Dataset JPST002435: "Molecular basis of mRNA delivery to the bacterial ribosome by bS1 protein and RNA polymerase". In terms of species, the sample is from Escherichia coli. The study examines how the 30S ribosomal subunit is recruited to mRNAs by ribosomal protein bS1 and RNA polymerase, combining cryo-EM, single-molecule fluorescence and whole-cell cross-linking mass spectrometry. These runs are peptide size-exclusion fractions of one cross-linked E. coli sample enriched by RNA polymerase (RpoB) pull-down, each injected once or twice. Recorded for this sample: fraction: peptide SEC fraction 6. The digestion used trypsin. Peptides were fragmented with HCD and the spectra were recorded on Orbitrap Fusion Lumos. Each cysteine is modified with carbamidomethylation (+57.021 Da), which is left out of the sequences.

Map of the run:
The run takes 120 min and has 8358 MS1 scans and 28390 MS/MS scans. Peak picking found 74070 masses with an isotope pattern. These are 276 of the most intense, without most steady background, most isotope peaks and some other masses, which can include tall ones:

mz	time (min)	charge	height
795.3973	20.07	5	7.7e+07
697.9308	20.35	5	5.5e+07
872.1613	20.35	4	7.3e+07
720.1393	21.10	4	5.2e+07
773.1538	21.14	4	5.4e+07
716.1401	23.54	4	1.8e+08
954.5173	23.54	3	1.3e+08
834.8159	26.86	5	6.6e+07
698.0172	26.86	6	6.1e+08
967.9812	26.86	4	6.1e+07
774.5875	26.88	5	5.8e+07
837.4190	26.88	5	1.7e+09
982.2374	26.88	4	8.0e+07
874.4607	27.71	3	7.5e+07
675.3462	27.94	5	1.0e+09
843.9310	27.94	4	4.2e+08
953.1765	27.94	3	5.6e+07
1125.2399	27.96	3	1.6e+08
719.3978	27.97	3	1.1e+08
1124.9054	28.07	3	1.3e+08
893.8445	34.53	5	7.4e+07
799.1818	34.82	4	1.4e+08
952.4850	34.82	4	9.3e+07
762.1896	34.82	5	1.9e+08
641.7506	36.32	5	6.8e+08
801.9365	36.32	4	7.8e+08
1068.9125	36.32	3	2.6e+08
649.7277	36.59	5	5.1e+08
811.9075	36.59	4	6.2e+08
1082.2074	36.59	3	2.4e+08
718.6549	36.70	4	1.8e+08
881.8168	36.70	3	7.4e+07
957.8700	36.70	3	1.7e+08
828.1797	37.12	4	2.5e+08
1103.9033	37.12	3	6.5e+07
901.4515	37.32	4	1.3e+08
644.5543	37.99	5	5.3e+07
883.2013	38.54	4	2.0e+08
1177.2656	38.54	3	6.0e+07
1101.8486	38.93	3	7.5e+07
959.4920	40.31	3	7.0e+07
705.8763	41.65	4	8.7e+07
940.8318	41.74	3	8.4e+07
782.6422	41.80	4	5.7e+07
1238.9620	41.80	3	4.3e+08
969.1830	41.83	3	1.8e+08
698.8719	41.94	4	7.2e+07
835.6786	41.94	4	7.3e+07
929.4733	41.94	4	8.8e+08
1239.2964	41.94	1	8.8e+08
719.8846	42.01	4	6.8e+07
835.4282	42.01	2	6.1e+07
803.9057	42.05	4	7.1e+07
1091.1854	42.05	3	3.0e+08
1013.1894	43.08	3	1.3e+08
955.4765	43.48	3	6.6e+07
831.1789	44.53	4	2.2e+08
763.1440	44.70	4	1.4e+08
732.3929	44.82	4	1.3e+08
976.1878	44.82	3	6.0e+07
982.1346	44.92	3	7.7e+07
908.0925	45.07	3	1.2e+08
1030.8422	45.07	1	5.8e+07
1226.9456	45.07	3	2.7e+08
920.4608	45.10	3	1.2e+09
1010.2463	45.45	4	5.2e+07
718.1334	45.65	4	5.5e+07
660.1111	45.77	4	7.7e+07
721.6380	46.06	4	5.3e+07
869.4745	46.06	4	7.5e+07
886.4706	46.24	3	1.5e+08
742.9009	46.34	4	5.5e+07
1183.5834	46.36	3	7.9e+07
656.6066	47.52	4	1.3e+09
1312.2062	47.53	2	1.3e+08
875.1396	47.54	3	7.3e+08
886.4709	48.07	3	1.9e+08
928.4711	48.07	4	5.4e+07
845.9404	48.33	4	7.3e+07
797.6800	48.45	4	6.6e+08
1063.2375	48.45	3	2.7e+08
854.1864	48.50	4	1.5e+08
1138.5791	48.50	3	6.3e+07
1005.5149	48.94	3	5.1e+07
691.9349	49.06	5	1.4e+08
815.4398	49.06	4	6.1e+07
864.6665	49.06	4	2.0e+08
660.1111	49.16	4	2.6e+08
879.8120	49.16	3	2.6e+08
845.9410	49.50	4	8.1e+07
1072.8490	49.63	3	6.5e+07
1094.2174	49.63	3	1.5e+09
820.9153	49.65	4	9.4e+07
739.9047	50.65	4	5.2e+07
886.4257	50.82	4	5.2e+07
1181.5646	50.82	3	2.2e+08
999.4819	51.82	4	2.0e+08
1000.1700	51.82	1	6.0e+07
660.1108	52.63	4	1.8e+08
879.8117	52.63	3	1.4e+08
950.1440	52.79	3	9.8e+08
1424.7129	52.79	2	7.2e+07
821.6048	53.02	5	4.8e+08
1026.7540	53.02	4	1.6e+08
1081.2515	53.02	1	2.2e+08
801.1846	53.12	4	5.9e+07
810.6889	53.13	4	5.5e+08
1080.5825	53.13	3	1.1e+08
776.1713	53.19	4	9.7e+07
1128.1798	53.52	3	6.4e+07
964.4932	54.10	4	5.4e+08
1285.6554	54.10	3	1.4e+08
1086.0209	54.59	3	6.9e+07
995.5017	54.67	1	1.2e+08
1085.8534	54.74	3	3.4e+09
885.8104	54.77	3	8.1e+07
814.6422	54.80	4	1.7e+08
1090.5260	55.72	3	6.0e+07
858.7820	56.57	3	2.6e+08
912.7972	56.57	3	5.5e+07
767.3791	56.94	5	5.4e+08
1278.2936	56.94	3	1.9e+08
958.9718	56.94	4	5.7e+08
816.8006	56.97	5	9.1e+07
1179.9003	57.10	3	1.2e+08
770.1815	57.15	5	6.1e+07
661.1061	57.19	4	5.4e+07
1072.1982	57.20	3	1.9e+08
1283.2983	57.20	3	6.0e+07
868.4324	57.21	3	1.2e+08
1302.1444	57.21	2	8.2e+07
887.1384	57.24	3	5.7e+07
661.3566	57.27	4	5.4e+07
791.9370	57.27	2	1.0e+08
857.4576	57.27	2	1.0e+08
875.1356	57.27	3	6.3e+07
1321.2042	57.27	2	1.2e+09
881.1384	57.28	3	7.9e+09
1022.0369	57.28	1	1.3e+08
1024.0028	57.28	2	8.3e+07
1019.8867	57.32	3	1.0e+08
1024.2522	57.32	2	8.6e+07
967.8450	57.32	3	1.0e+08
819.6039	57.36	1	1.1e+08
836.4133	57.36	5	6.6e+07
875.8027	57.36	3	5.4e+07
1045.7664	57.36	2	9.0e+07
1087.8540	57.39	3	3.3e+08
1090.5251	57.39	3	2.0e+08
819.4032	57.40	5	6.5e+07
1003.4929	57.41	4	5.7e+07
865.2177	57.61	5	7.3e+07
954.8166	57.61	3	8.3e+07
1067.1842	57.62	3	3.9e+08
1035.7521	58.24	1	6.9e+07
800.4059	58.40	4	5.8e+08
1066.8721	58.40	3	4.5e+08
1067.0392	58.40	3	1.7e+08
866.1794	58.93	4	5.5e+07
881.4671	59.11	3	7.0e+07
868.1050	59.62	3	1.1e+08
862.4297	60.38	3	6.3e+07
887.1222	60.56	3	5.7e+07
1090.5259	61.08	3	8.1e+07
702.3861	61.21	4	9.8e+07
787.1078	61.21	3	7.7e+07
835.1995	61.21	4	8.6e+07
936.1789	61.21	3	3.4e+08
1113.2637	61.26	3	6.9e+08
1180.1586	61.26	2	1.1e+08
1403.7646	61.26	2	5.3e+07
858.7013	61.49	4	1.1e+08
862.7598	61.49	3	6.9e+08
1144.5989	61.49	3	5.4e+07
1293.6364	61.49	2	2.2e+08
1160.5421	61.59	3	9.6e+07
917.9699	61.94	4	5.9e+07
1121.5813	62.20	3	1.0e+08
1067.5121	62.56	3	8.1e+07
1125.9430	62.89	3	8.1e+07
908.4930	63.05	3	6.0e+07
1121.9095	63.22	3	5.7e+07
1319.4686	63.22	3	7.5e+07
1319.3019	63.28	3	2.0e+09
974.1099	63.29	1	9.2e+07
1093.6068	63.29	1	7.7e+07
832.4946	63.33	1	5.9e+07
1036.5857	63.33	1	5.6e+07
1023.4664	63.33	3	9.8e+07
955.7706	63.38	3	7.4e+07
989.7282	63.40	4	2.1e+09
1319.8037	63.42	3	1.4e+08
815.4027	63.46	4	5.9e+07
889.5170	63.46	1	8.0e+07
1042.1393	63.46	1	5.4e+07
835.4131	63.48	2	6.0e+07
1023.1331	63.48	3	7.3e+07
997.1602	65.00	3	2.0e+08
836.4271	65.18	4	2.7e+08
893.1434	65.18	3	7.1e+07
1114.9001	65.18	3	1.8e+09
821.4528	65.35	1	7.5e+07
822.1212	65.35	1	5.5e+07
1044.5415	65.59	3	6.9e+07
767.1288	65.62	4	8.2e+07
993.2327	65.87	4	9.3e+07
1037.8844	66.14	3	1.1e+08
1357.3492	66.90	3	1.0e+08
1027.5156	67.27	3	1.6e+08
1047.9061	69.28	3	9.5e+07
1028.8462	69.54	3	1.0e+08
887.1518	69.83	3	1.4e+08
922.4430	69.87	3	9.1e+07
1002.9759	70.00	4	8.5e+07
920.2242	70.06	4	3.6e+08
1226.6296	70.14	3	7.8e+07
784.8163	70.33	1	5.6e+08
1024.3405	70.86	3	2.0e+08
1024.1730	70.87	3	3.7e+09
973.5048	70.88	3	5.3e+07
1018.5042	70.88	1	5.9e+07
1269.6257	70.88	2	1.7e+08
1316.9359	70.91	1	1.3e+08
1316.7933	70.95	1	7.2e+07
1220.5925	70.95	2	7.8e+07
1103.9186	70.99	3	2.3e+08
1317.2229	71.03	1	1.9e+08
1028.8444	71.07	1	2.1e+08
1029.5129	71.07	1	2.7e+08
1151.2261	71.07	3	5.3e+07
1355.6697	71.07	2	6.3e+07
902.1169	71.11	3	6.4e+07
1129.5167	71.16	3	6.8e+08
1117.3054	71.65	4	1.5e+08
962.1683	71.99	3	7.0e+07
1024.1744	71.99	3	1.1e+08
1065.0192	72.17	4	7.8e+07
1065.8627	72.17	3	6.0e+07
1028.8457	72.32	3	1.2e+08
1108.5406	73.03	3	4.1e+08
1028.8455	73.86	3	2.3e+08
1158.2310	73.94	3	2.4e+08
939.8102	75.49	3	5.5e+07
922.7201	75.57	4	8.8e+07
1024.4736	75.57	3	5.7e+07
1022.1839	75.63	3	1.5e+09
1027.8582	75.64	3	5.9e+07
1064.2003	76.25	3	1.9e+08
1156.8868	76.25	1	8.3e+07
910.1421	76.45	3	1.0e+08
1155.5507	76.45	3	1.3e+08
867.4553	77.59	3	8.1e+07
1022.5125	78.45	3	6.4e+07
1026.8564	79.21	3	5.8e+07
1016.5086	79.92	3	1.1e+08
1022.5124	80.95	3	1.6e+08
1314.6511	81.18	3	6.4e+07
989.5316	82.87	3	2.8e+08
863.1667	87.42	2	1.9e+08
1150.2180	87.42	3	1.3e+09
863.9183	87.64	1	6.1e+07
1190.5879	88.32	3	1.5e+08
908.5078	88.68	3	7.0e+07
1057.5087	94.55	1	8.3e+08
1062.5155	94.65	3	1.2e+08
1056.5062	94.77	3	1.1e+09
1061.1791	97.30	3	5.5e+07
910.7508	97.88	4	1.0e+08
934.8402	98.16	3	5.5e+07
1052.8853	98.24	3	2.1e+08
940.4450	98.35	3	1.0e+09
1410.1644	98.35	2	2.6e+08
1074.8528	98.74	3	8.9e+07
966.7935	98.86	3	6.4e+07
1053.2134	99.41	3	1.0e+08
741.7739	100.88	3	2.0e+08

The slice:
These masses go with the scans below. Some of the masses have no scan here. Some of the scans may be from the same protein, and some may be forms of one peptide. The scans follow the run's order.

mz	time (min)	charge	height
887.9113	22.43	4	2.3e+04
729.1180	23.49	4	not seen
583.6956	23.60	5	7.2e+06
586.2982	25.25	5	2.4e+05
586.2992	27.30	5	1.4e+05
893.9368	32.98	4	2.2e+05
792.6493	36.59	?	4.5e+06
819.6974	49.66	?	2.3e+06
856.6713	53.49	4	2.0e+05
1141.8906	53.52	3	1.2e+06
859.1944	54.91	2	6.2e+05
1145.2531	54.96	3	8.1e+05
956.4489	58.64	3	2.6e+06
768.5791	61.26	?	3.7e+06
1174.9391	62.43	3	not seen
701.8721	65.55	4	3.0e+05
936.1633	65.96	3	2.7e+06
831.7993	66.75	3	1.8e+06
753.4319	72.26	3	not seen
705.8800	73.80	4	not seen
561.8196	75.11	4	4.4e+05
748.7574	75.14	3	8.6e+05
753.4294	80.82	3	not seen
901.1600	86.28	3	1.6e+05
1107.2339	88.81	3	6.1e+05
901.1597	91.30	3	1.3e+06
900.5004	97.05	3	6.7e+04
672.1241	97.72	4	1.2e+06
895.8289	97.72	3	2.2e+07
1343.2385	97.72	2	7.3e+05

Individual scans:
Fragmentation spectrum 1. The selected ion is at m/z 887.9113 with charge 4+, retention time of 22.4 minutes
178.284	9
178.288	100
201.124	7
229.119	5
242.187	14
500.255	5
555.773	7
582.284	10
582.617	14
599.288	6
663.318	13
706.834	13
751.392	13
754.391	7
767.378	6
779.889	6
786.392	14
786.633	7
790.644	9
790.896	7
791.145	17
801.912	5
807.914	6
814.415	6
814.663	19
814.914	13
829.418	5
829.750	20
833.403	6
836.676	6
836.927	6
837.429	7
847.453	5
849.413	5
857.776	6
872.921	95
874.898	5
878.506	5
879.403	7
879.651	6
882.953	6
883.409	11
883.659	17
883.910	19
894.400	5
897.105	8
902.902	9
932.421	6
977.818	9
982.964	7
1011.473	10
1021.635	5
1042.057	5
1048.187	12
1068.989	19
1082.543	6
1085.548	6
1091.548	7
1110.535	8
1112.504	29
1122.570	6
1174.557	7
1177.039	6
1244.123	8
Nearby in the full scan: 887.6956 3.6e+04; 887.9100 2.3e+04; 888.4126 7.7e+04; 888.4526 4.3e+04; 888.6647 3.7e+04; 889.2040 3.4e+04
Matched peaks:
  555.77 b9++
  582.28 y14+++
  582.62 y14+++ isotope
  599.29 b10++
  663.32 b11++
  706.83 b12++
  754.39 b6
  872.92 y14++
  883.41 parent-H2O++++
  883.66 parent-NH3++++
  883.91 parent-NH3++++ isotope
  894.40 y23+++
  902.90 b16++
  932.42 y7
  982.96 y16++
  1011.47 y17++
  1068.99 y18++
  1082.54 a9
  1110.54 b9
  1112.50 y19++
  1174.56 y9
Possible identities:
1. LFNHLENNQSQSN(+0.98)GGYPPYNVELVDENHYR: 90%

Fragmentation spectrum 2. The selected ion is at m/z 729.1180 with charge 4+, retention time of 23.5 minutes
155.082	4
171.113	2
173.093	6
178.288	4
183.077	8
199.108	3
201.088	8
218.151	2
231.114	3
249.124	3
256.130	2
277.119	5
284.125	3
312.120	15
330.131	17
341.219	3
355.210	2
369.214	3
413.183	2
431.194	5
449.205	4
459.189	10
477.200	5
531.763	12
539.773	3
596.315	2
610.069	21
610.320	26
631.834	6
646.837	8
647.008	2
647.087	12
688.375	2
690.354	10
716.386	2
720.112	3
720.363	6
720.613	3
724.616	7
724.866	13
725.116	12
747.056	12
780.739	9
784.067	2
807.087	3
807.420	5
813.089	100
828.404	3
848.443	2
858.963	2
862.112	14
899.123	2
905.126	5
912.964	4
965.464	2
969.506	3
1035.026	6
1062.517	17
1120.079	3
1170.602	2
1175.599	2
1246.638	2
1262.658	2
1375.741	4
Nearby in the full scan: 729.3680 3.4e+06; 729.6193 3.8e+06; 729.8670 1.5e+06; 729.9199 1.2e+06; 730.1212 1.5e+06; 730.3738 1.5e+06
Matched peaks:
  171.11 internal GI
  173.09 a2
  183.08 b2-H2O
  199.11 internal PT
  201.09 b2
  218.15 y2
  249.12 internal EF-CO
  256.13 internal PTG
  277.12 internal EF
  312.12 b3-H2O
  330.13 b3
  355.21 y3
  369.21 internal PTGI
  449.21 a4
  459.19 b4-H2O
  477.20 b4
  531.76 y9++
  646.84 y23++++
  647.09 y23++++ isotope
  690.35 y18+++
  724.62 parent-H2O++++
  724.87 parent-NH3++++
  725.12 parent-NH3++++ isotope
  747.06 y20+++
  780.74 y21+++
  813.09 y22+++
  828.40 y7
  848.44 y15++
  862.11 y23+++
  905.13 y24+++
  912.96 y16++
  965.46 y8
  969.51 y17++
  1035.03 y18++
  1062.52 y9
  1120.08 y20++
  1170.60 y21++
  1175.60 y10
  1246.64 y11
Possible identities:
1. EAEFPTGIMLEQHAIAIPHCEAIHAK: 99%

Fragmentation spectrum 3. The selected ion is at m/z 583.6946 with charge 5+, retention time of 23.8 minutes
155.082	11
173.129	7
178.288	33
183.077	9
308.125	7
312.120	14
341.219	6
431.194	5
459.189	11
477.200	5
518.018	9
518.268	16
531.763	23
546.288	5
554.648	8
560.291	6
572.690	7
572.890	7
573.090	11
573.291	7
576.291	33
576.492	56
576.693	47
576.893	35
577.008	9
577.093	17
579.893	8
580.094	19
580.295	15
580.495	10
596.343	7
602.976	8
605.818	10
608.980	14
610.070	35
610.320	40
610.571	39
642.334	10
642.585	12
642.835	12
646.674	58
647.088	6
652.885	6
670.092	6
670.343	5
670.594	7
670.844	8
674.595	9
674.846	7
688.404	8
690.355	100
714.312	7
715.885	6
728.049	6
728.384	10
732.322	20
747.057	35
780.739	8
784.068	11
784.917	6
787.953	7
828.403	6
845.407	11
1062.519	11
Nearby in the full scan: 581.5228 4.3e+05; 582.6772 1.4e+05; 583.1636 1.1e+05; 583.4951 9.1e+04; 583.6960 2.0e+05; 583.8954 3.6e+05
Matched peaks:
  183.08 b2-H2O
  312.12 b3-H2O
  459.19 b4-H2O
  477.20 b4
  531.76 y9++
  579.89 parent-H2O^5
  580.09 parent-NH3^5
  580.30 parent-NH3^5 isotope
  580.50 parent-NH3^5 2nd isotope
  608.98 y16+++
  646.67 y17+++
  690.36 y18+++
  714.31 b7-H2O
  715.89 y13++
  728.05 y19+++
  728.38 y19+++ isotope
  732.32 b7
  747.06 y20+++
  780.74 y21+++
  828.40 y7
  845.41 b8
  1062.52 y9
Possible identities:
1. EAEFPTGIMLEQHAIAIPHCEAIHAK selected as M+1: 85%

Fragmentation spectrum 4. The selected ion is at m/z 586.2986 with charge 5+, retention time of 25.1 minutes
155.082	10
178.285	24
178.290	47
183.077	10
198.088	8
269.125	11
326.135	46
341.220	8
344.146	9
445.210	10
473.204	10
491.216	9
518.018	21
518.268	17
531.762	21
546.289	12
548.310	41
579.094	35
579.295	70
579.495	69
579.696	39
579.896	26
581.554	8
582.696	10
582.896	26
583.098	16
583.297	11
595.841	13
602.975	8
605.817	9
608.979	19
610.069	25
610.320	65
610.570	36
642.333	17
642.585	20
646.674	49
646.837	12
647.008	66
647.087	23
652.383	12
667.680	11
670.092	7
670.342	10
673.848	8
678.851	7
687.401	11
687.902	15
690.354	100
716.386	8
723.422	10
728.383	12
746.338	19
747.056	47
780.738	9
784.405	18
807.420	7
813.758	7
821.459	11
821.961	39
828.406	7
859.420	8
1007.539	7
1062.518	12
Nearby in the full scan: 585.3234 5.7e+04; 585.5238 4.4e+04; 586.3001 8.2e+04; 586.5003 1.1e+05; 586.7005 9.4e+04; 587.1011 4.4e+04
Matched peaks:
  183.08 b2-H2O
  326.14 b3-H2O
  344.15 b3
  473.20 b4-H2O
  491.22 b4
  531.76 y9++
  579.30 y10-H2O++
  582.70 parent-H2O^5
  582.90 parent-NH3^5
  583.10 parent-NH3^5 isotope
  583.30 parent-NH3^5 2nd isotope
  608.98 y16+++
  646.67 y17+++
  647.01 y17+++ isotope
  690.35 y18+++
  746.34 b7
  747.06 y20+++
  780.74 y21+++
  828.41 y7
  859.42 b8
  1062.52 y9
Possible identities:
1. EAE(+14.02)FPTGIMLEQHAIAIPHCEAIHAK: 35%
2. E(+14.02)AEFPTGIMLEQHAIAIPHCEAIHAK: 5%

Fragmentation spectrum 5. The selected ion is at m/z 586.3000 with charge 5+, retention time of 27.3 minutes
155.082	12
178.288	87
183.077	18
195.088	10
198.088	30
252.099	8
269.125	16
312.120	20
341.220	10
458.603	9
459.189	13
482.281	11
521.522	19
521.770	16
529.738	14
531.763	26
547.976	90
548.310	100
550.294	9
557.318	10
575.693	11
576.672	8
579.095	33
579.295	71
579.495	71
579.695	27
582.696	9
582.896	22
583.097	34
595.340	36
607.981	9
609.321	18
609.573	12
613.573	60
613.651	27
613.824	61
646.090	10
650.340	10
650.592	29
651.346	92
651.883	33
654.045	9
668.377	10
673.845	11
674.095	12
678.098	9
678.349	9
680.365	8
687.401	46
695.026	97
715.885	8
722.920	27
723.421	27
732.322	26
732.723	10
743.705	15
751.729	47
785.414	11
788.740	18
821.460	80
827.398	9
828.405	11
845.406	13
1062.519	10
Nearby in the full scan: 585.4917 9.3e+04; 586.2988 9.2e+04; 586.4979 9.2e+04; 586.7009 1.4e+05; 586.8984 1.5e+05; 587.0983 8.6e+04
Matched peaks:
  183.08 b2-H2O
  312.12 b3-H2O
  459.19 b4-H2O
  531.76 y9++
  579.30 y10-H2O++
  582.70 parent-H2O^5
  582.90 parent-NH3^5
  583.10 parent-NH3^5 isotope
  613.65 y16+++
  651.35 y17+++
  668.38 y6
  680.37 y12++
  695.03 y18+++
  715.89 y13++
  732.32 b7
  732.72 y19+++
  751.73 y20+++
  785.41 y21+++
  827.40 b8-H2O
  828.41 y7
  845.41 b8
  1062.52 y9
Possible identities:
1. EAEFPTGIMLE(+14.02)QHAIAIPHCEAIHAK: 35%

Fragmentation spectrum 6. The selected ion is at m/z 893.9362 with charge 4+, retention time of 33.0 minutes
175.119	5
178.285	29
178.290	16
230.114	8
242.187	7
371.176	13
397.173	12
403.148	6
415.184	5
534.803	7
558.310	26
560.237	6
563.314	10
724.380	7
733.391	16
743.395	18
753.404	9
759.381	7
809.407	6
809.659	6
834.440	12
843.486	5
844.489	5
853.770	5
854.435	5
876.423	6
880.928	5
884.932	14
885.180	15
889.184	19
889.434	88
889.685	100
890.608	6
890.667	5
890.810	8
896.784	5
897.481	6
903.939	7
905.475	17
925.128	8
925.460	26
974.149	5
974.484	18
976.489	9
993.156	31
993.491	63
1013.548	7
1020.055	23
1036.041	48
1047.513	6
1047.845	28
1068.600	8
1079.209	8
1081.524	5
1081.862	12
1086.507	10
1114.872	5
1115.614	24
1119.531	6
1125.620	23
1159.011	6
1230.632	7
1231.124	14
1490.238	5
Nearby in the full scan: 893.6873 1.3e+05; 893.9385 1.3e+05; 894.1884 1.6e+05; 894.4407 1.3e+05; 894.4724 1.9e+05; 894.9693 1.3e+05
Matched peaks:
  175.12 y1
  230.11 b2
  403.15 internal SEDA
  415.18 b4-NH3
  534.80 y9++
  563.31 y10++
  843.49 y7
  844.49 y7 isotope
  889.18 parent-H2O++++
  889.43 parent-NH3++++
  889.69 parent-NH3++++ isotope
  925.13 y24+++
  925.46 y24+++ isotope
  974.15 y25+++
  974.48 y25+++ isotope
  993.16 y26+++
  993.49 y26+++ isotope
  1047.51 y27+++
  1047.85 y27+++ isotope
  1068.60 y9
  1114.87 y29+++
  1125.62 y10
  1159.01 b20-NH3++
Possible identities:
1. QTTTYGFSEDADVRVEDYQQIGPQGHFTLLR selected as M+1: 90%

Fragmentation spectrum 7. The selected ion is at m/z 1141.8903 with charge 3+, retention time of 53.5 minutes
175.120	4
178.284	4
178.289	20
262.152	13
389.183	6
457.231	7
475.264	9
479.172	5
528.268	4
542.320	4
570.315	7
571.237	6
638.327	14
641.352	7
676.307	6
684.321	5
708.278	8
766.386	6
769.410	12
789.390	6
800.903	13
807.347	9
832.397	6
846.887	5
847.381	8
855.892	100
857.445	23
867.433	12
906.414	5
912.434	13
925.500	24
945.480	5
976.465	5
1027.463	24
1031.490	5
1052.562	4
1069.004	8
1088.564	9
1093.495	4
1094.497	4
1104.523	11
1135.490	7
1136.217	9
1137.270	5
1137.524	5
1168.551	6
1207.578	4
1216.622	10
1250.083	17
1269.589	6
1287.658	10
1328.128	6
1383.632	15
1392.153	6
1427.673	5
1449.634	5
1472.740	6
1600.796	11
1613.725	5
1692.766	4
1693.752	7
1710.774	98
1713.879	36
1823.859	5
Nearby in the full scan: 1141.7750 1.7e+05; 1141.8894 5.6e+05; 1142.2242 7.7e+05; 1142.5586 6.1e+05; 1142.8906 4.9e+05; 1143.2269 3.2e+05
Matched peaks:
  175.12 y1
  262.15 y2
  457.23 b4
  475.26 y4
  542.32 a5
  570.32 b5
  571.24 internal PTENE
  638.33 y5
  641.35 b6
  684.32 internal PTENEL
  766.39 y6
  769.41 b7
  846.89 y14-H2O++
  847.38 y14-NH3++
  855.89 y14++
  867.43 y7
  912.43 y15++
  925.50 b9
  976.47 y16++
  1027.46 y8
  1031.49 y17-H2O++
  1069.00 y18++
  1088.56 b10
  1104.52 y19++
  1136.22 parent-NH3+++
  1168.55 y20++
  1216.62 b11
  1250.08 y21++
  1269.59 y10
  1287.66 b12
  1328.13 y23++
  1383.63 y11
  1392.15 y24++
  1427.67 y25++
  1472.74 b14
  1600.80 b15
  1613.73 y13
  1692.77 y14-H2O
  1693.75 y14-NH3
  1710.77 y14
  1713.88 b16
  1823.86 y15
Possible identities:
1. LLDDIAQGVYQAGQQIPTENELCTQYNVSR: 99%

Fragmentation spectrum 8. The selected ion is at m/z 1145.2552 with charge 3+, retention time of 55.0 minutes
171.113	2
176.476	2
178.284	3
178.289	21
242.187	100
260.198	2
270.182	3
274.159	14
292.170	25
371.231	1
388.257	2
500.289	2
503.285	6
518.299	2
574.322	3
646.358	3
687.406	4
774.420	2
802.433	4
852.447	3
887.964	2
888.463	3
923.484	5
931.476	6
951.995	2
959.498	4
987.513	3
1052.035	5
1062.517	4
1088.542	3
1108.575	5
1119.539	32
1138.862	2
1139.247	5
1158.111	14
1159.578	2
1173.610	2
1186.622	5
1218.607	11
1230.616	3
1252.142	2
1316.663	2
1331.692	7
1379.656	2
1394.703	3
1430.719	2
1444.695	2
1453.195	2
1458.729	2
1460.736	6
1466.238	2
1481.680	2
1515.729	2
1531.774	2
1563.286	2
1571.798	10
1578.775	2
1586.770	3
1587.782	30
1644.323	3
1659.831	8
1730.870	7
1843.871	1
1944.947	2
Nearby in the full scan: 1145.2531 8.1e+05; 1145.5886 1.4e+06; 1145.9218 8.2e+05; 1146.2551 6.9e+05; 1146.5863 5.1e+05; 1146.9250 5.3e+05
Matched peaks:
  242.19 y2-H2O
  260.20 y2
  270.18 internal VAV
  371.23 y3-NH3
  388.26 y3
  503.29 y4
  574.32 y5
  687.41 y6
  802.43 y7
  931.48 y8
  1062.52 y9
  1119.54 y10
  1218.61 y11
  1331.69 y12
  1460.74 y13
  1531.77 y14
  1659.83 y16
  1730.87 y17
Possible identities:
1. SVRVAVFTQGAN(+0.98)AEAAKAAGAELVGMEDLADQIK selected as M+2: 60%
2. SVRVAVFTQ(+0.98)GANAEAAKAAGAELVGMEDLADQIK selected as M+2: 20%
3. SVRVAVFTQGANAEAAKAAGAELVGMEDLADQIK selected as M+3: 10%

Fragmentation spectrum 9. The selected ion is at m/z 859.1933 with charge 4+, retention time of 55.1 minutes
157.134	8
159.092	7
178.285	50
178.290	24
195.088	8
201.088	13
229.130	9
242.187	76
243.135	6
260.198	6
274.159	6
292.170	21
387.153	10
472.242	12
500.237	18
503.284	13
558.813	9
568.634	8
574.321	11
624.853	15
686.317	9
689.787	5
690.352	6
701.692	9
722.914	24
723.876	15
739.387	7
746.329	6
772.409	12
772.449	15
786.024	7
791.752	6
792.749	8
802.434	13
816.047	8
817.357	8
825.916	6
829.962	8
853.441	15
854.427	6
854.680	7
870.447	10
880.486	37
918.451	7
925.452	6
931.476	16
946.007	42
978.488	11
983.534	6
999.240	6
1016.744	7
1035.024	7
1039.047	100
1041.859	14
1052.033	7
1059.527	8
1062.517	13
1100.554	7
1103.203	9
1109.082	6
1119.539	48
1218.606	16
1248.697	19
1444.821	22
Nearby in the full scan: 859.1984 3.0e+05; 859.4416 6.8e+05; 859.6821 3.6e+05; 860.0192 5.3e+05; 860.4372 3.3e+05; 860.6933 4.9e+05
Matched peaks:
  242.19 y2-H2O
  260.20 y2
  503.28 y4
  558.81 b11++
  574.32 y5
  802.43 y7
  931.48 y8
  1062.52 y9
  1119.54 y10
  1218.61 y11
Possible identities:
1. SVRVAVFTQGAN(+0.98)AEAAKAAGAELVGMEDLADQIK selected as M+2: 80%
2. SVRVAVFTQGANAEAAKAAGAELVGMEDLADQIK selected as M+3: 10%

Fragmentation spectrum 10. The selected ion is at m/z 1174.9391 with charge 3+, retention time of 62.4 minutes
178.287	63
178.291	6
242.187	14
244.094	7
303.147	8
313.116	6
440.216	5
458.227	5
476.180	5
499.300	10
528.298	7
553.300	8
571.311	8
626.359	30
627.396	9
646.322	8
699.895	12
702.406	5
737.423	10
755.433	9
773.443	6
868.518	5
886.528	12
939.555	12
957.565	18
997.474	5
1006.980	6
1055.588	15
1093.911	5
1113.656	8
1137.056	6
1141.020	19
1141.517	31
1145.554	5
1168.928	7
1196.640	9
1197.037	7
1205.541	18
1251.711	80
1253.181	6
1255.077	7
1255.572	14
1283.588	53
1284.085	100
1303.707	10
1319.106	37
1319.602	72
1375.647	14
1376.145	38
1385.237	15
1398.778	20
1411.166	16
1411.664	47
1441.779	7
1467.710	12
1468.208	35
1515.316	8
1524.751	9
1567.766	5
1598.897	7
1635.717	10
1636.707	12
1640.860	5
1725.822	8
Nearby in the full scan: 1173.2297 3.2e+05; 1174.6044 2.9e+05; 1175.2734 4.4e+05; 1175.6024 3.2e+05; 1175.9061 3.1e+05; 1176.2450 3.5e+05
Matched peaks:
  244.09 b2
  313.12 b3-H2O
  476.18 b4-H2O
  499.30 y4
  528.30 y9++
  626.36 y11++
  627.40 y5
  699.90 y12++
  997.47 b17-H2O++
  1055.59 y9
  1093.91 y28+++
  1168.93 parent-H2O+++
  1196.64 y21++
  1251.71 y11
  1253.18 y22++
  1303.71 y23++
  1385.24 y24++
  1398.78 y12
  1441.78 y25++
  1515.32 y26++
  1598.90 y14
  1725.82 b14
Possible identities:
1. DQSYFLYTLSHEQIAQSLFPVGELEKPQVR: 90%

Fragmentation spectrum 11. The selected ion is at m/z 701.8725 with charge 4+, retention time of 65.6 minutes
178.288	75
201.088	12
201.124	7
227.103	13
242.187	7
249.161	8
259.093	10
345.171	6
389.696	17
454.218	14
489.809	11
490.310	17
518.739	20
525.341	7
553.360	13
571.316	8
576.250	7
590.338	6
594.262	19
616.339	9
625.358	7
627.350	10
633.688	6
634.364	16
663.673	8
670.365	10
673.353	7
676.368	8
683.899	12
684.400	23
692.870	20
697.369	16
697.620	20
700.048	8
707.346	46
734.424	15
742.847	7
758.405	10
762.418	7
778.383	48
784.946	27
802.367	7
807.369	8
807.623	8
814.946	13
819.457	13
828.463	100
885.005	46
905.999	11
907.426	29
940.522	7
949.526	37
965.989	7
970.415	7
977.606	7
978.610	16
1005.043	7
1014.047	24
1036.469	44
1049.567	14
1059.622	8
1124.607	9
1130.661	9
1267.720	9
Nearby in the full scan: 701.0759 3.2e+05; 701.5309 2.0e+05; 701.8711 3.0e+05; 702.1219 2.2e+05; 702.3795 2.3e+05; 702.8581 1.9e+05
Matched peaks:
  201.09 internal AE
  201.12 internal LS
  242.19 y2-H2O
  259.09 internal EE
  576.25 b5-H2O
  590.34 y16+++
  594.26 b5
  625.36 y5
  634.36 y11++
  676.37 y18+++
  683.90 y12++
  697.37 parent-H2O++++
  697.62 parent-NH3++++
  700.05 y19+++
  707.35 b6
  734.42 y13++
  762.42 y6
  778.38 b7
  784.95 y14++
  819.46 y15-H2O++
  828.46 y15++
  885.01 y16++
  907.43 b8
  940.52 y17-H2O++
  949.53 y17++
  1005.04 y18-H2O++
  1014.05 y18++
  1036.47 b9
  1049.57 y19++
  1059.62 y9
  1130.66 y10
  1267.72 y11
Possible identities:
1. M(+15.99)IYS(-18.01)TLAEELSTTVHALALHTYTIK: 45%
2. M(+15.99)IYST(-18.01)LAEELSTTVHALALHTYTIK: 40%

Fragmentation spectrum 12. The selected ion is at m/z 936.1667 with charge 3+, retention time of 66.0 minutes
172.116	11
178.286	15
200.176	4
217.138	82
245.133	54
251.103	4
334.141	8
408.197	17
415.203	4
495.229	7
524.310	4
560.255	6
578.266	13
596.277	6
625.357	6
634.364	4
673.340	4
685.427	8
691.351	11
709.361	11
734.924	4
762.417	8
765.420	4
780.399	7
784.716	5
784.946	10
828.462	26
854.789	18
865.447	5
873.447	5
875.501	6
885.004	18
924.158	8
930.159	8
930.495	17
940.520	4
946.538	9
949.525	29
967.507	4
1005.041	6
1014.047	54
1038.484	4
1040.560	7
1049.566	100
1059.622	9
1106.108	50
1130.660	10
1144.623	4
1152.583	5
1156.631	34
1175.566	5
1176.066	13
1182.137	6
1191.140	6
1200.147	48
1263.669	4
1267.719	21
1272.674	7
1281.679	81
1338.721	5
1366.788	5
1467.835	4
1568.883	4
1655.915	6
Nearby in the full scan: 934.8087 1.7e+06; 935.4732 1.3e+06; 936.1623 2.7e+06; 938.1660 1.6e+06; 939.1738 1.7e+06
Matched peaks:
  217.14 a2
  245.13 b2
  251.10 internal YS
  408.20 b3
  495.23 b4
  524.31 y4
  578.27 b5-H2O
  596.28 b5
  625.36 y5
  634.36 y11++
  691.35 b6-H2O
  709.36 b6
  762.42 y6
  780.40 b7
  784.95 y14++
  828.46 y15++
  854.79 y23+++
  875.50 y7
  885.00 y16++
  930.16 parent-H2O+++
  930.50 parent-NH3+++
  940.52 y17-H2O++
  946.54 y8
  949.53 y17++
  1005.04 y18-H2O++
  1014.05 y18++
  1038.48 b9
  1040.56 y19-H2O++
  1049.57 y19++
  1059.62 y9
  1106.11 y20++
  1130.66 y10
  1156.63 y21++
  1191.14 y22-H2O++
  1200.15 y22++
  1267.72 y11
  1272.67 y23-H2O++
  1281.68 y23++
  1366.79 y12
  1467.84 y13
  1568.88 y14
  1655.92 y15
Possible identities:
1. MIYSTLAEELSTTVHALALHTYTIK: 99%

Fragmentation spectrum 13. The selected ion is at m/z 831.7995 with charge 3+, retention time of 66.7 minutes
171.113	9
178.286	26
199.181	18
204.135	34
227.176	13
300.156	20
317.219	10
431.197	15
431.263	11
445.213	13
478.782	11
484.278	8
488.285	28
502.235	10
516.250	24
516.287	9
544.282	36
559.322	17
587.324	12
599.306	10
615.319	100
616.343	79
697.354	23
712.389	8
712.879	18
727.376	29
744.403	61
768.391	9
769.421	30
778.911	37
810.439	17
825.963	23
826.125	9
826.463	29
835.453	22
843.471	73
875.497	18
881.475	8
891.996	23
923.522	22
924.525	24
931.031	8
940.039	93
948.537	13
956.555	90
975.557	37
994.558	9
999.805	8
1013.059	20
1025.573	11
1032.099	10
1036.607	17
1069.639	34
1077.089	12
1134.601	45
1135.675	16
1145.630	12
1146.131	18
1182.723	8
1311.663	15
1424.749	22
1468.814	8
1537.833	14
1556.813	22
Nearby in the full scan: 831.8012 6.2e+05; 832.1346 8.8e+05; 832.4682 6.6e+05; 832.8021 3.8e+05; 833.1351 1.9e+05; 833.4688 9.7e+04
Matched peaks:
  171.11 b2
  199.18 internal LI-CO
  204.14 y2
  227.18 internal LI
  300.16 b3
  317.22 y3
  431.20 b4
  431.26 y4
  445.21 internal AEML
  478.78 y10++
  488.29 y5
  516.29 a5
  544.28 b5
  559.32 y6
  587.32 a6
  615.32 b6
  616.34 y7
  727.38 y8-NH3
  744.40 y8
  826.13 parent-NH3+++
  843.47 y9
  924.53 b9
  931.03 y19-H2O++
  940.04 y19++
  956.56 y10
  975.56 y20++
  1025.57 b10
  1032.10 y21++
  1069.64 y11
  1182.72 y12
  1311.66 b13
  1424.75 b14
  1468.81 y15
  1537.83 b15
Possible identities:
1. VAEMLAPVLTGNDLILVQGAGNIGK: 99%

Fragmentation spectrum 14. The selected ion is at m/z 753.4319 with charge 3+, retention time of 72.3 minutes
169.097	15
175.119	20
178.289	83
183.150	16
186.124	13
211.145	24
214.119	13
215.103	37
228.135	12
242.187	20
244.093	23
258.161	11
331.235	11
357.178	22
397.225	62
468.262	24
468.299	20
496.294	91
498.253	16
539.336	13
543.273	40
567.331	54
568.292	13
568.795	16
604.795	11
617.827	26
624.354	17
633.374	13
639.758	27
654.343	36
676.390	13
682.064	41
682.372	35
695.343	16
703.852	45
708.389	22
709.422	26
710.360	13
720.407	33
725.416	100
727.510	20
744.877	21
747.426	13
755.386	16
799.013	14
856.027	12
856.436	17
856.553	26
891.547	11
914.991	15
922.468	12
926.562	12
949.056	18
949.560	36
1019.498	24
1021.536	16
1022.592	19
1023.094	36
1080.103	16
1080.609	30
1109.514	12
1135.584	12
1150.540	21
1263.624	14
Matched peaks:
  215.10 b2
  242.19 y2-H2O
  331.24 y3
  682.06 y18+++
  720.41 y19+++
  727.51 y7
  747.43 parent-H2O+++
  856.03 y15++
  856.55 y8
  891.55 y16++
  914.99 b16++
  949.06 y17++
  949.56 y17++ isotope
  1022.59 y18++
  1023.09 y18++ isotope
  1080.10 y19++
  1080.61 y19++ isotope
Possible identities:
1. VDFDADKLKE(+14.02)NLEALLVALK: 25%
2. VDFDAD(+14.02)KLKENLEALLVALK: 10%

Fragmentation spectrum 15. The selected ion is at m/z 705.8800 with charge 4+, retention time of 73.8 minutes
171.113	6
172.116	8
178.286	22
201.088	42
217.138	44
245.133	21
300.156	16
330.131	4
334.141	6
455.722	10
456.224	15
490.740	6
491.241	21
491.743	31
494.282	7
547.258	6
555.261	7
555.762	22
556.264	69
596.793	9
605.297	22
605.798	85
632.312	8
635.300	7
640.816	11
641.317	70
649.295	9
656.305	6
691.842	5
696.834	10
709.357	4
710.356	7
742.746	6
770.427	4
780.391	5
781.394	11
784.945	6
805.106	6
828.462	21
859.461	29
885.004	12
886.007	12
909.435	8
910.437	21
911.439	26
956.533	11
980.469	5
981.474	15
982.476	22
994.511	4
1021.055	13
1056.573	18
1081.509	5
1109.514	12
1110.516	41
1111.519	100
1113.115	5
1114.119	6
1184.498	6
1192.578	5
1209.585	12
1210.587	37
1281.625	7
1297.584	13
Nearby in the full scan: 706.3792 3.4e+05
Matched peaks:
  217.14 a2
  245.13 b2
  709.36 b6
  780.39 b7
  784.95 y14++
  805.11 y22+++
  828.46 y15++
  859.46 y23+++
  885.00 y16++
  909.44 b8
  956.53 y17++
  1021.06 y18++
  1056.57 y19++
  1113.12 y20++
Possible identities:
1. MIYSTLAEE(+14.02)LSTTVHALALHTYTIK: 35%

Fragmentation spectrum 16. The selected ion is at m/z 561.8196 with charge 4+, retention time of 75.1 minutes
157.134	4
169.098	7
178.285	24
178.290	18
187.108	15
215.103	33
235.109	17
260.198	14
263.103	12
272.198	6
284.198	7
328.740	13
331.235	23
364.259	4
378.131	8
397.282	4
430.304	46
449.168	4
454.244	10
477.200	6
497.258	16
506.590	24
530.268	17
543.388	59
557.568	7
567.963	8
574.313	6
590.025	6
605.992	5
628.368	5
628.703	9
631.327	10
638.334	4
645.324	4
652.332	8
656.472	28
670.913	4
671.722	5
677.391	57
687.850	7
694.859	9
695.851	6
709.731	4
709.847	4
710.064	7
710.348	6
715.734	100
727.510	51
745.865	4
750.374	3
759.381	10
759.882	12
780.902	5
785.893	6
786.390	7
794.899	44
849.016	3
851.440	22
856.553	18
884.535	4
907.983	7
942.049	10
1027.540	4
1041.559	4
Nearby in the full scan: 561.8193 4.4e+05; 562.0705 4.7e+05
Matched peaks:
  187.11 a2
  215.10 b2
  235.11 internal DF-CO
  260.20 y2
  263.10 internal DF
  272.20 y5++
  284.20 internal LVA
  328.74 y6++
  331.24 y3
  364.26 y7++
  378.13 internal DFD
  397.28 internal ALLV
  430.30 y4
  449.17 internal DFDA
  477.20 b4
  506.59 b13+++
  530.27 b14+++
  543.39 y5
  557.57 parent-NH3++++
  567.96 b15+++
  590.03 y16+++
  628.37 y17+++
  628.70 y17+++ isotope
  656.47 y6
  670.91 y12++
  677.39 y18+++
  694.86 b12++
  715.73 y19+++
  727.51 y7
  750.37 b13-H2O++
  759.38 b13++
  759.88 b13++ isotope
  785.89 b14-H2O++
  786.39 b14-NH3++
  794.90 b14++
  849.02 y15++
  851.44 b15++
  856.55 y8
  884.54 y16++
  907.98 b16++
  942.05 y17++
Possible identities:
1. VDFDADKLKENLEALLVALK: 99%

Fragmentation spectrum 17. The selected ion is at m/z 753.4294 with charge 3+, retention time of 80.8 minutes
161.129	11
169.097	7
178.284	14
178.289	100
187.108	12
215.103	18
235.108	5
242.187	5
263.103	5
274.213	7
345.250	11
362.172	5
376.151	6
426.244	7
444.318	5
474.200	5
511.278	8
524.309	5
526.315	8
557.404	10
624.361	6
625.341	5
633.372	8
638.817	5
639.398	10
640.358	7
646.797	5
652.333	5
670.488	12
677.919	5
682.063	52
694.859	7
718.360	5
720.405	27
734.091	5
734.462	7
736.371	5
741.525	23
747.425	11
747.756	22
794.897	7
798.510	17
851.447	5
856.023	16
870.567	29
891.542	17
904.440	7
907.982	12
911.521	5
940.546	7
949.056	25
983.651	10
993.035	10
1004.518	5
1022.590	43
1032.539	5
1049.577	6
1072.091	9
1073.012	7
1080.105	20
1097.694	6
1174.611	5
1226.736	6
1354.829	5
Matched peaks: nothing assigned
Possible identities: unknown

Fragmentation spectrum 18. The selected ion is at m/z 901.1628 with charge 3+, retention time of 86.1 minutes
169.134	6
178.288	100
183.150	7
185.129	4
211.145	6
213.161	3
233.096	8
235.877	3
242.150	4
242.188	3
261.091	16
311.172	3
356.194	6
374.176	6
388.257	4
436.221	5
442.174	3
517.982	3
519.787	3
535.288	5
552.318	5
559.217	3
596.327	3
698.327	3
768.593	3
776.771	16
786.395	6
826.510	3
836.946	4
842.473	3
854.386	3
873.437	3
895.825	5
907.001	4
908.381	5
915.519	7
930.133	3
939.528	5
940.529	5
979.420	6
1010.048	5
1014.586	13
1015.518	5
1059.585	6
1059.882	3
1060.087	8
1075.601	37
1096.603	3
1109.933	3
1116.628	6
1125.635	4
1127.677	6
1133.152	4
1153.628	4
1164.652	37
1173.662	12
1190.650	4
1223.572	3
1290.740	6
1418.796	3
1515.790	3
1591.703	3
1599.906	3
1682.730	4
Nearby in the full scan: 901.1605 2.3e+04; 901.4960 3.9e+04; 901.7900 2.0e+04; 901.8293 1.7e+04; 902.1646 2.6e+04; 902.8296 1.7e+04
Matched peaks:
  233.10 a2
  242.15 internal VAA
  242.19 y2-H2O
  261.09 b2
  374.18 b3
  388.26 y4
  776.77 y21+++
  915.52 y9
  1010.05 y18++
  1014.59 y10
  1059.59 y19++
  1060.09 y19++ isotope
  1127.68 y11
  1164.65 y21++
  1290.74 y12
  1418.80 y13
Possible identities:
1. EMLPIVDKPM(+15.99)IQYIVDEIVAAGIK: 90%

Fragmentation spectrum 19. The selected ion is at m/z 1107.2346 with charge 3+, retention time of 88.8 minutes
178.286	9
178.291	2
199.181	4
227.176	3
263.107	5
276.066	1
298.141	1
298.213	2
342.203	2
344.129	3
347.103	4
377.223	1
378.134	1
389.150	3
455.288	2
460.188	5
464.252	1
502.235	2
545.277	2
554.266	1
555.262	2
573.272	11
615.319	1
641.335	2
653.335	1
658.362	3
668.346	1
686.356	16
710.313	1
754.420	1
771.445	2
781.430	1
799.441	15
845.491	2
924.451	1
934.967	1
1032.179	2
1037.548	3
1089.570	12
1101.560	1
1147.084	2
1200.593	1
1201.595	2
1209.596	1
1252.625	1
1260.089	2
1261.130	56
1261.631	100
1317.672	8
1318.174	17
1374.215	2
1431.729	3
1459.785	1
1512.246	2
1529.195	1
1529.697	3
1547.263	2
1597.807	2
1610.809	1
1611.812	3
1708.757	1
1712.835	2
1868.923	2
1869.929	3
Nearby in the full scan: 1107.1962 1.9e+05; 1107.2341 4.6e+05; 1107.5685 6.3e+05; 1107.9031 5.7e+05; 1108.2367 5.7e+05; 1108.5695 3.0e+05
Matched peaks:
  199.18 a2
  227.18 b2
  276.07 internal CD
  298.21 b3
  342.20 internal DLL
  344.13 internal PMD
  347.10 internal ACD
  377.22 y3
  389.15 internal CDL
  460.19 internal IACD
  502.24 internal CDLL
  545.28 a5
  554.27 internal PMDPI
  555.26 b5-H2O
  573.27 b5
  653.34 internal PMDPIV
  658.36 a6
  668.35 b6-H2O
  686.36 b6
  771.45 a7
  781.43 b7-H2O
  799.44 b7
  934.97 y16++
  1037.55 y8
  1089.57 y19++
  1101.56 parent-NH3+++
  1147.08 y20++
  1209.60 y10
  1252.63 y22-NH3++
  1261.13 y22++
  1261.63 y22++ isotope
  1317.67 y23++
  1318.17 y23++ isotope
  1374.22 y24++
  1431.73 y25++
  1547.26 y27++
  1597.81 y13
  1712.84 y14
  1868.92 y16
  1869.93 y16 isotope
Possible identities:
1. IIACDLLPMDPIVGVDFLQGDFRDELVMK: 99%

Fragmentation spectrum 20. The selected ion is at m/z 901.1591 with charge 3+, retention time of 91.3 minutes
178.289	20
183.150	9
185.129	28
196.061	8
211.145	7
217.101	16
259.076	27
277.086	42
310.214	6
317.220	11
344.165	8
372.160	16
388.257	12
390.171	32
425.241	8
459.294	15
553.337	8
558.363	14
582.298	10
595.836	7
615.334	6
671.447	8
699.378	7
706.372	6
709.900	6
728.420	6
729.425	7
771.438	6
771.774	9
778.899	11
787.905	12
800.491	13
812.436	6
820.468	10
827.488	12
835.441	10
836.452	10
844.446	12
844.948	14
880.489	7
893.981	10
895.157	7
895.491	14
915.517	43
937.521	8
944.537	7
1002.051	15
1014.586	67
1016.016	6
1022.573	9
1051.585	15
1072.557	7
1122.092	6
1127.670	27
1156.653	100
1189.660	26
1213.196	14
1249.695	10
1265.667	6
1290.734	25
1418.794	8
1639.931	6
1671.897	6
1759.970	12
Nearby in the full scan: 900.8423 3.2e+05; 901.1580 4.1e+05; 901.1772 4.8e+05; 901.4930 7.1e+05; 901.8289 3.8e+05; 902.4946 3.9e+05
The same precursor as scan 18, but 5 min later. A modification may sit on another residue here, which would move the fragments between the two sites. The peaks in common include scan 18's y4, y9, y10, y11, y12 and y13.
Matched peaks:
  183.15 internal LP-CO
  211.15 internal LP
  259.08 b2-H2O
  277.09 b2
  310.21 internal PIV
  317.22 y3
  372.16 b3-H2O
  388.26 y4
  390.17 b3
  425.24 internal PIVD
  459.29 y5
  553.34 internal PIVDK
  558.36 y6
  582.30 b5-H2O
  671.45 y7
  699.38 b6
  706.37 b12++
  709.90 y13++
  771.44 y21+++
  771.77 y21+++ isotope
  778.90 b13-H2O++
  787.91 b13++
  800.49 y8
  835.44 b14-H2O++
  844.45 b14++
  844.95 b14++ isotope
  880.49 y16++
  893.98 b15++
  895.16 parent-H2O+++
  895.49 parent-NH3+++
  915.52 y9
  944.54 y17++
  1002.05 y18++
  1014.59 y10
  1016.02 b17++
  1051.59 y19++
  1072.56 b18++
  1122.09 b19++
  1127.67 y11
  1156.65 y21++
  1213.20 y22++
  1265.67 b11-H2O
  1290.73 y12
  1418.79 y13
  1759.97 y16
Possible identities:
1. EM(+15.99)LPIVDKPMIQYIVDEIVAAGIK: 99%

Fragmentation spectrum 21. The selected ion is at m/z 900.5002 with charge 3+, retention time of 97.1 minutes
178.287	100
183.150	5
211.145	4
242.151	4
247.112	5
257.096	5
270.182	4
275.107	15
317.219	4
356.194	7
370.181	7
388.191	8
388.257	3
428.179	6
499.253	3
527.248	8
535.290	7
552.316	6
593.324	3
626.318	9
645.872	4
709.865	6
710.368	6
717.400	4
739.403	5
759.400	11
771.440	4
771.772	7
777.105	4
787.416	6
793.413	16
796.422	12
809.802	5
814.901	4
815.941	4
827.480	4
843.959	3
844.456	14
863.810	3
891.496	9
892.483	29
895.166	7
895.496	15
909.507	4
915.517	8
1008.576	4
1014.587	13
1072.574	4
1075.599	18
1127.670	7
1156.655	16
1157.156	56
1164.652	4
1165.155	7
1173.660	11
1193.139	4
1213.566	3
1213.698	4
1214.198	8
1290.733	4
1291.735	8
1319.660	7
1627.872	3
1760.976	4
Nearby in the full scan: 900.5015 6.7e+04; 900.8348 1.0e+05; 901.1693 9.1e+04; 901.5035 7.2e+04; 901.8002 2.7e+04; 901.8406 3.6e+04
Matched peaks:
  247.11 a2
  257.10 b2-H2O
  275.11 b2
  317.22 y3
  370.18 b3-H2O
  388.19 b3
  388.26 y4
  645.87 y12++
  771.44 y21+++
  771.77 y21+++ isotope
  915.52 y9
  1014.59 y10
  1127.67 y11
  1156.66 y21++
  1290.73 y12
Possible identities:
1. E(+14.02)MLPIVDKPMIQYIVDEIVAAGIK: 40%

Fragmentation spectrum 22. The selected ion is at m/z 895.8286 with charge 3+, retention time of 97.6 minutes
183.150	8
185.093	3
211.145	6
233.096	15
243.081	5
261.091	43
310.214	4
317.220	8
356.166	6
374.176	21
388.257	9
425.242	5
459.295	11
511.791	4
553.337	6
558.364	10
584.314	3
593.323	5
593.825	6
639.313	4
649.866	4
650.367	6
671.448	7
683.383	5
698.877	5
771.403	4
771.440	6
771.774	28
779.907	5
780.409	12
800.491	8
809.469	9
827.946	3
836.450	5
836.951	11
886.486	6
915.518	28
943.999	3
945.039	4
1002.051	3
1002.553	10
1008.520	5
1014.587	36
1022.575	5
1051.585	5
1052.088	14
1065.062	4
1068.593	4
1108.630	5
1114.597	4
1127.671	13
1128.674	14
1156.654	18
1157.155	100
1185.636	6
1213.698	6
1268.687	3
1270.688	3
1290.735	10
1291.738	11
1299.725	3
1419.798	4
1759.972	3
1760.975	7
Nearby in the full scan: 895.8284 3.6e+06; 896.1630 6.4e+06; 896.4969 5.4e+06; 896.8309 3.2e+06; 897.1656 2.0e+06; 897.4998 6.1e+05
Relative to scan 20, the neutral mass is about 15.99 Da lighter. Recurring here: scan 20's y10, y11, y12, y16, y18++, y19++, y21++ and y21+++. Shifted by that mass, divided by the ion's charge: that scan's b2 to 261.09, b3 to 374.18, b6 to 683.38, b13++ to 779.91, b14++ to 836.45.
Matched peaks:
  183.15 internal LP-CO
  211.15 internal LP
  233.10 a2
  243.08 b2-H2O
  261.09 b2
  310.21 internal PIV
  317.22 y3
  356.17 b3-H2O
  374.18 b3
  388.26 y4
  425.24 internal PIVD
  459.30 y5
  553.34 internal PIVDK
  558.36 y6
  584.31 b5
  671.45 y7
  683.38 b6
  771.44 y21+++
  779.91 b13++
  800.49 y8
  836.45 b14++
  915.52 y9
  1002.05 y18++
  1014.59 y10
  1051.59 y19++
  1127.67 y11
  1128.67 y11 isotope
  1156.65 y21++
  1290.74 y12
  1291.74 y12 isotope
  1759.97 y16
  1760.98 y16 isotope
Possible identities:
1. EMLPIVDKPMIQYIVDEIVAAGIK: 99%

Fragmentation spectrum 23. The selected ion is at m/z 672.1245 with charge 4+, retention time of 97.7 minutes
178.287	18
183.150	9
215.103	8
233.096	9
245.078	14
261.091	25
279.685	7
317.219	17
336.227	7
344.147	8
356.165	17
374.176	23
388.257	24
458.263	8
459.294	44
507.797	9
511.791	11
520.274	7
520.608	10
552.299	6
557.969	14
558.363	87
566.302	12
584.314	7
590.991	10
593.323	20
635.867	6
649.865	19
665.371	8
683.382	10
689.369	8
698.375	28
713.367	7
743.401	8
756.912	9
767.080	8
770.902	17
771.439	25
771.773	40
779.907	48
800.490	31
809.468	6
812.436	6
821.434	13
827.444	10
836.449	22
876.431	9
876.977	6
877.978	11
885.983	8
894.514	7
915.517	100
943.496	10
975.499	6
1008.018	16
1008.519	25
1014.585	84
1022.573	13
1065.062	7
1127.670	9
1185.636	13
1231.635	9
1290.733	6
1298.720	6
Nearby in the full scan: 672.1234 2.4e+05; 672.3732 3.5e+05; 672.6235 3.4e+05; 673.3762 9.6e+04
The same neutral mass as scan 22, at another charge and at about the same time. The peaks in common include scan 22's y5, y6, y8, y9, y10, y11, y12 and y21+++.
Matched peaks:
  215.10 internal VD
  233.10 a2
  245.08 internal DE
  261.09 b2
  279.69 y6++
  317.22 y3
  336.23 y7++
  344.15 internal VDE
  356.17 b3-H2O
  374.18 b3
  388.26 y4
  458.26 y9++
  459.29 y5
  507.80 y10++
  558.36 y6
  566.30 b5-H2O
  584.31 b5
  665.37 b6-H2O
  683.38 b6
  689.37 b12-H2O++
  698.38 b12++
  770.90 b13-H2O++
  771.44 y21+++
  771.77 y21+++ isotope
  779.91 b13++
  800.49 y8
  827.44 b14-H2O++
  836.45 b14++
  876.98 b15-H2O++
  885.98 b15++
  915.52 y9
  943.50 b16++
  1008.02 b17++
  1008.52 b17++ isotope
  1014.59 y10
  1127.67 y11
  1290.73 y12
Possible identities:
1. EMLPIVDKPMIQYIVDEIVAAGIK: 99%

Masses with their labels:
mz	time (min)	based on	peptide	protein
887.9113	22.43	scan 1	LFNHLENNQSQSN(+0.98)GGYPPYNVELVDENHYR	ibpA
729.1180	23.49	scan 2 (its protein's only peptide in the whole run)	EAEFPTGIMLEQHAIAIPHCEAIHAK	gatA (rests on one peptide)
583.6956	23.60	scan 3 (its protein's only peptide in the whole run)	EAEFPTGIMLEQHAIAIPHCEAIHAK selected as M+1	gatA (rests on one peptide)
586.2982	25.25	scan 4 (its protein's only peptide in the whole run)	EAE(+14.02)FPTGIMLEQHAIAIPHCEAIHAK (only a guess)	gatA, if the peptide is right (rests on one peptide)
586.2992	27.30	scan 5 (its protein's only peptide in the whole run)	EAEFPTGIMLE(+14.02)QHAIAIPHCEAIHAK (only a guess)	gatA, if the peptide is right (rests on one peptide)
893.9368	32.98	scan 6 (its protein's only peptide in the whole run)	QTTTYGFSEDADVRVEDYQQIGPQGHFTLLR selected as M+1	murC (rests on one peptide)
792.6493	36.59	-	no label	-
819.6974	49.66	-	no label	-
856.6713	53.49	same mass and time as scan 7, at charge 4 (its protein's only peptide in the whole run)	LLDDIAQGVYQAGQQIPTENELCTQYNVSR	frlR (rests on one peptide)
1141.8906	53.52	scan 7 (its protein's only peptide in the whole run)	LLDDIAQGVYQAGQQIPTENELCTQYNVSR	frlR (rests on one peptide)
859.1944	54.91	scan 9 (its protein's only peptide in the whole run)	SVRVAVFTQGAN(+0.98)AEAAKAAGAELVGMEDLADQIK selected as M+2 (uncertain)	rplA (rests on one peptide)
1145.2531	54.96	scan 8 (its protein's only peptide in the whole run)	SVRVAVFTQGAN(+0.98)AEAAKAAGAELVGMEDLADQIK selected as M+2 (uncertain)	rplA (rests on one peptide)
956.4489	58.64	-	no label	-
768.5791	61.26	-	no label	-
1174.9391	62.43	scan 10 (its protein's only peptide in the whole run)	DQSYFLYTLSHEQIAQSLFPVGELEKPQVR	mnmA (rests on one peptide)
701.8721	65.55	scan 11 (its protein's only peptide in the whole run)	M(+15.99)IYS(-18.01)TLAEELSTTVHALALHTYTIK (site uncertain)	bolA (rests on one peptide)
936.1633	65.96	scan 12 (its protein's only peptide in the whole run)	MIYSTLAEELSTTVHALALHTYTIK	bolA (rests on one peptide)
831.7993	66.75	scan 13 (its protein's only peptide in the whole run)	VAEMLAPVLTGNDLILVQGAGNIGK	murC (rests on one peptide)
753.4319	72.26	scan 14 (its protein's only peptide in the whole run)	VDFDADKLKE(+14.02)NLEALLVALK (only a guess)	rplA, if the peptide is right (rests on one peptide)
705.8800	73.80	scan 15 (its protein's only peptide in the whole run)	MIYSTLAEE(+14.02)LSTTVHALALHTYTIK (only a guess)	bolA, if the peptide is right (rests on one peptide)
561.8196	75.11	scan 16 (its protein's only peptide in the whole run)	VDFDADKLKENLEALLVALK	rplA (rests on one peptide)
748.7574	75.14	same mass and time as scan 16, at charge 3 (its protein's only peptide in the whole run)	VDFDADKLKENLEALLVALK	rplA (rests on one peptide)
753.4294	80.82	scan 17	no label	-
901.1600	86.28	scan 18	EMLPIVDKPM(+15.99)IQYIVDEIVAAGIK	galF
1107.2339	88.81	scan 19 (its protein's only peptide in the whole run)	IIACDLLPMDPIVGVDFLQGDFRDELVMK	rlmE (rests on one peptide)
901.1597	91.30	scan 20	EM(+15.99)LPIVDKPMIQYIVDEIVAAGIK	galF
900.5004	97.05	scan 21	E(+14.02)MLPIVDKPMIQYIVDEIVAAGIK (only a guess)	galF, if the peptide is right
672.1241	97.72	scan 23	EMLPIVDKPMIQYIVDEIVAAGIK	galF
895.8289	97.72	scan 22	EMLPIVDKPMIQYIVDEIVAAGIK	galF
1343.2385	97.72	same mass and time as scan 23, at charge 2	EMLPIVDKPMIQYIVDEIVAAGIK	galF

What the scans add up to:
- Scans 6 and 13: 2 peptides of UDP-N-acetylmuramate--L-alanine ligase (murC, P65471). These scans cover residues 246-276 and 446-470 of its 491 residues.
- Scans 8, 9 and 16: 2 peptides of Large ribosomal subunit protein uL1 (rplA, P0A7L2). These scans cover residues 72-105 and 178-197 of its 234 residues. Scan 14 may belong here too.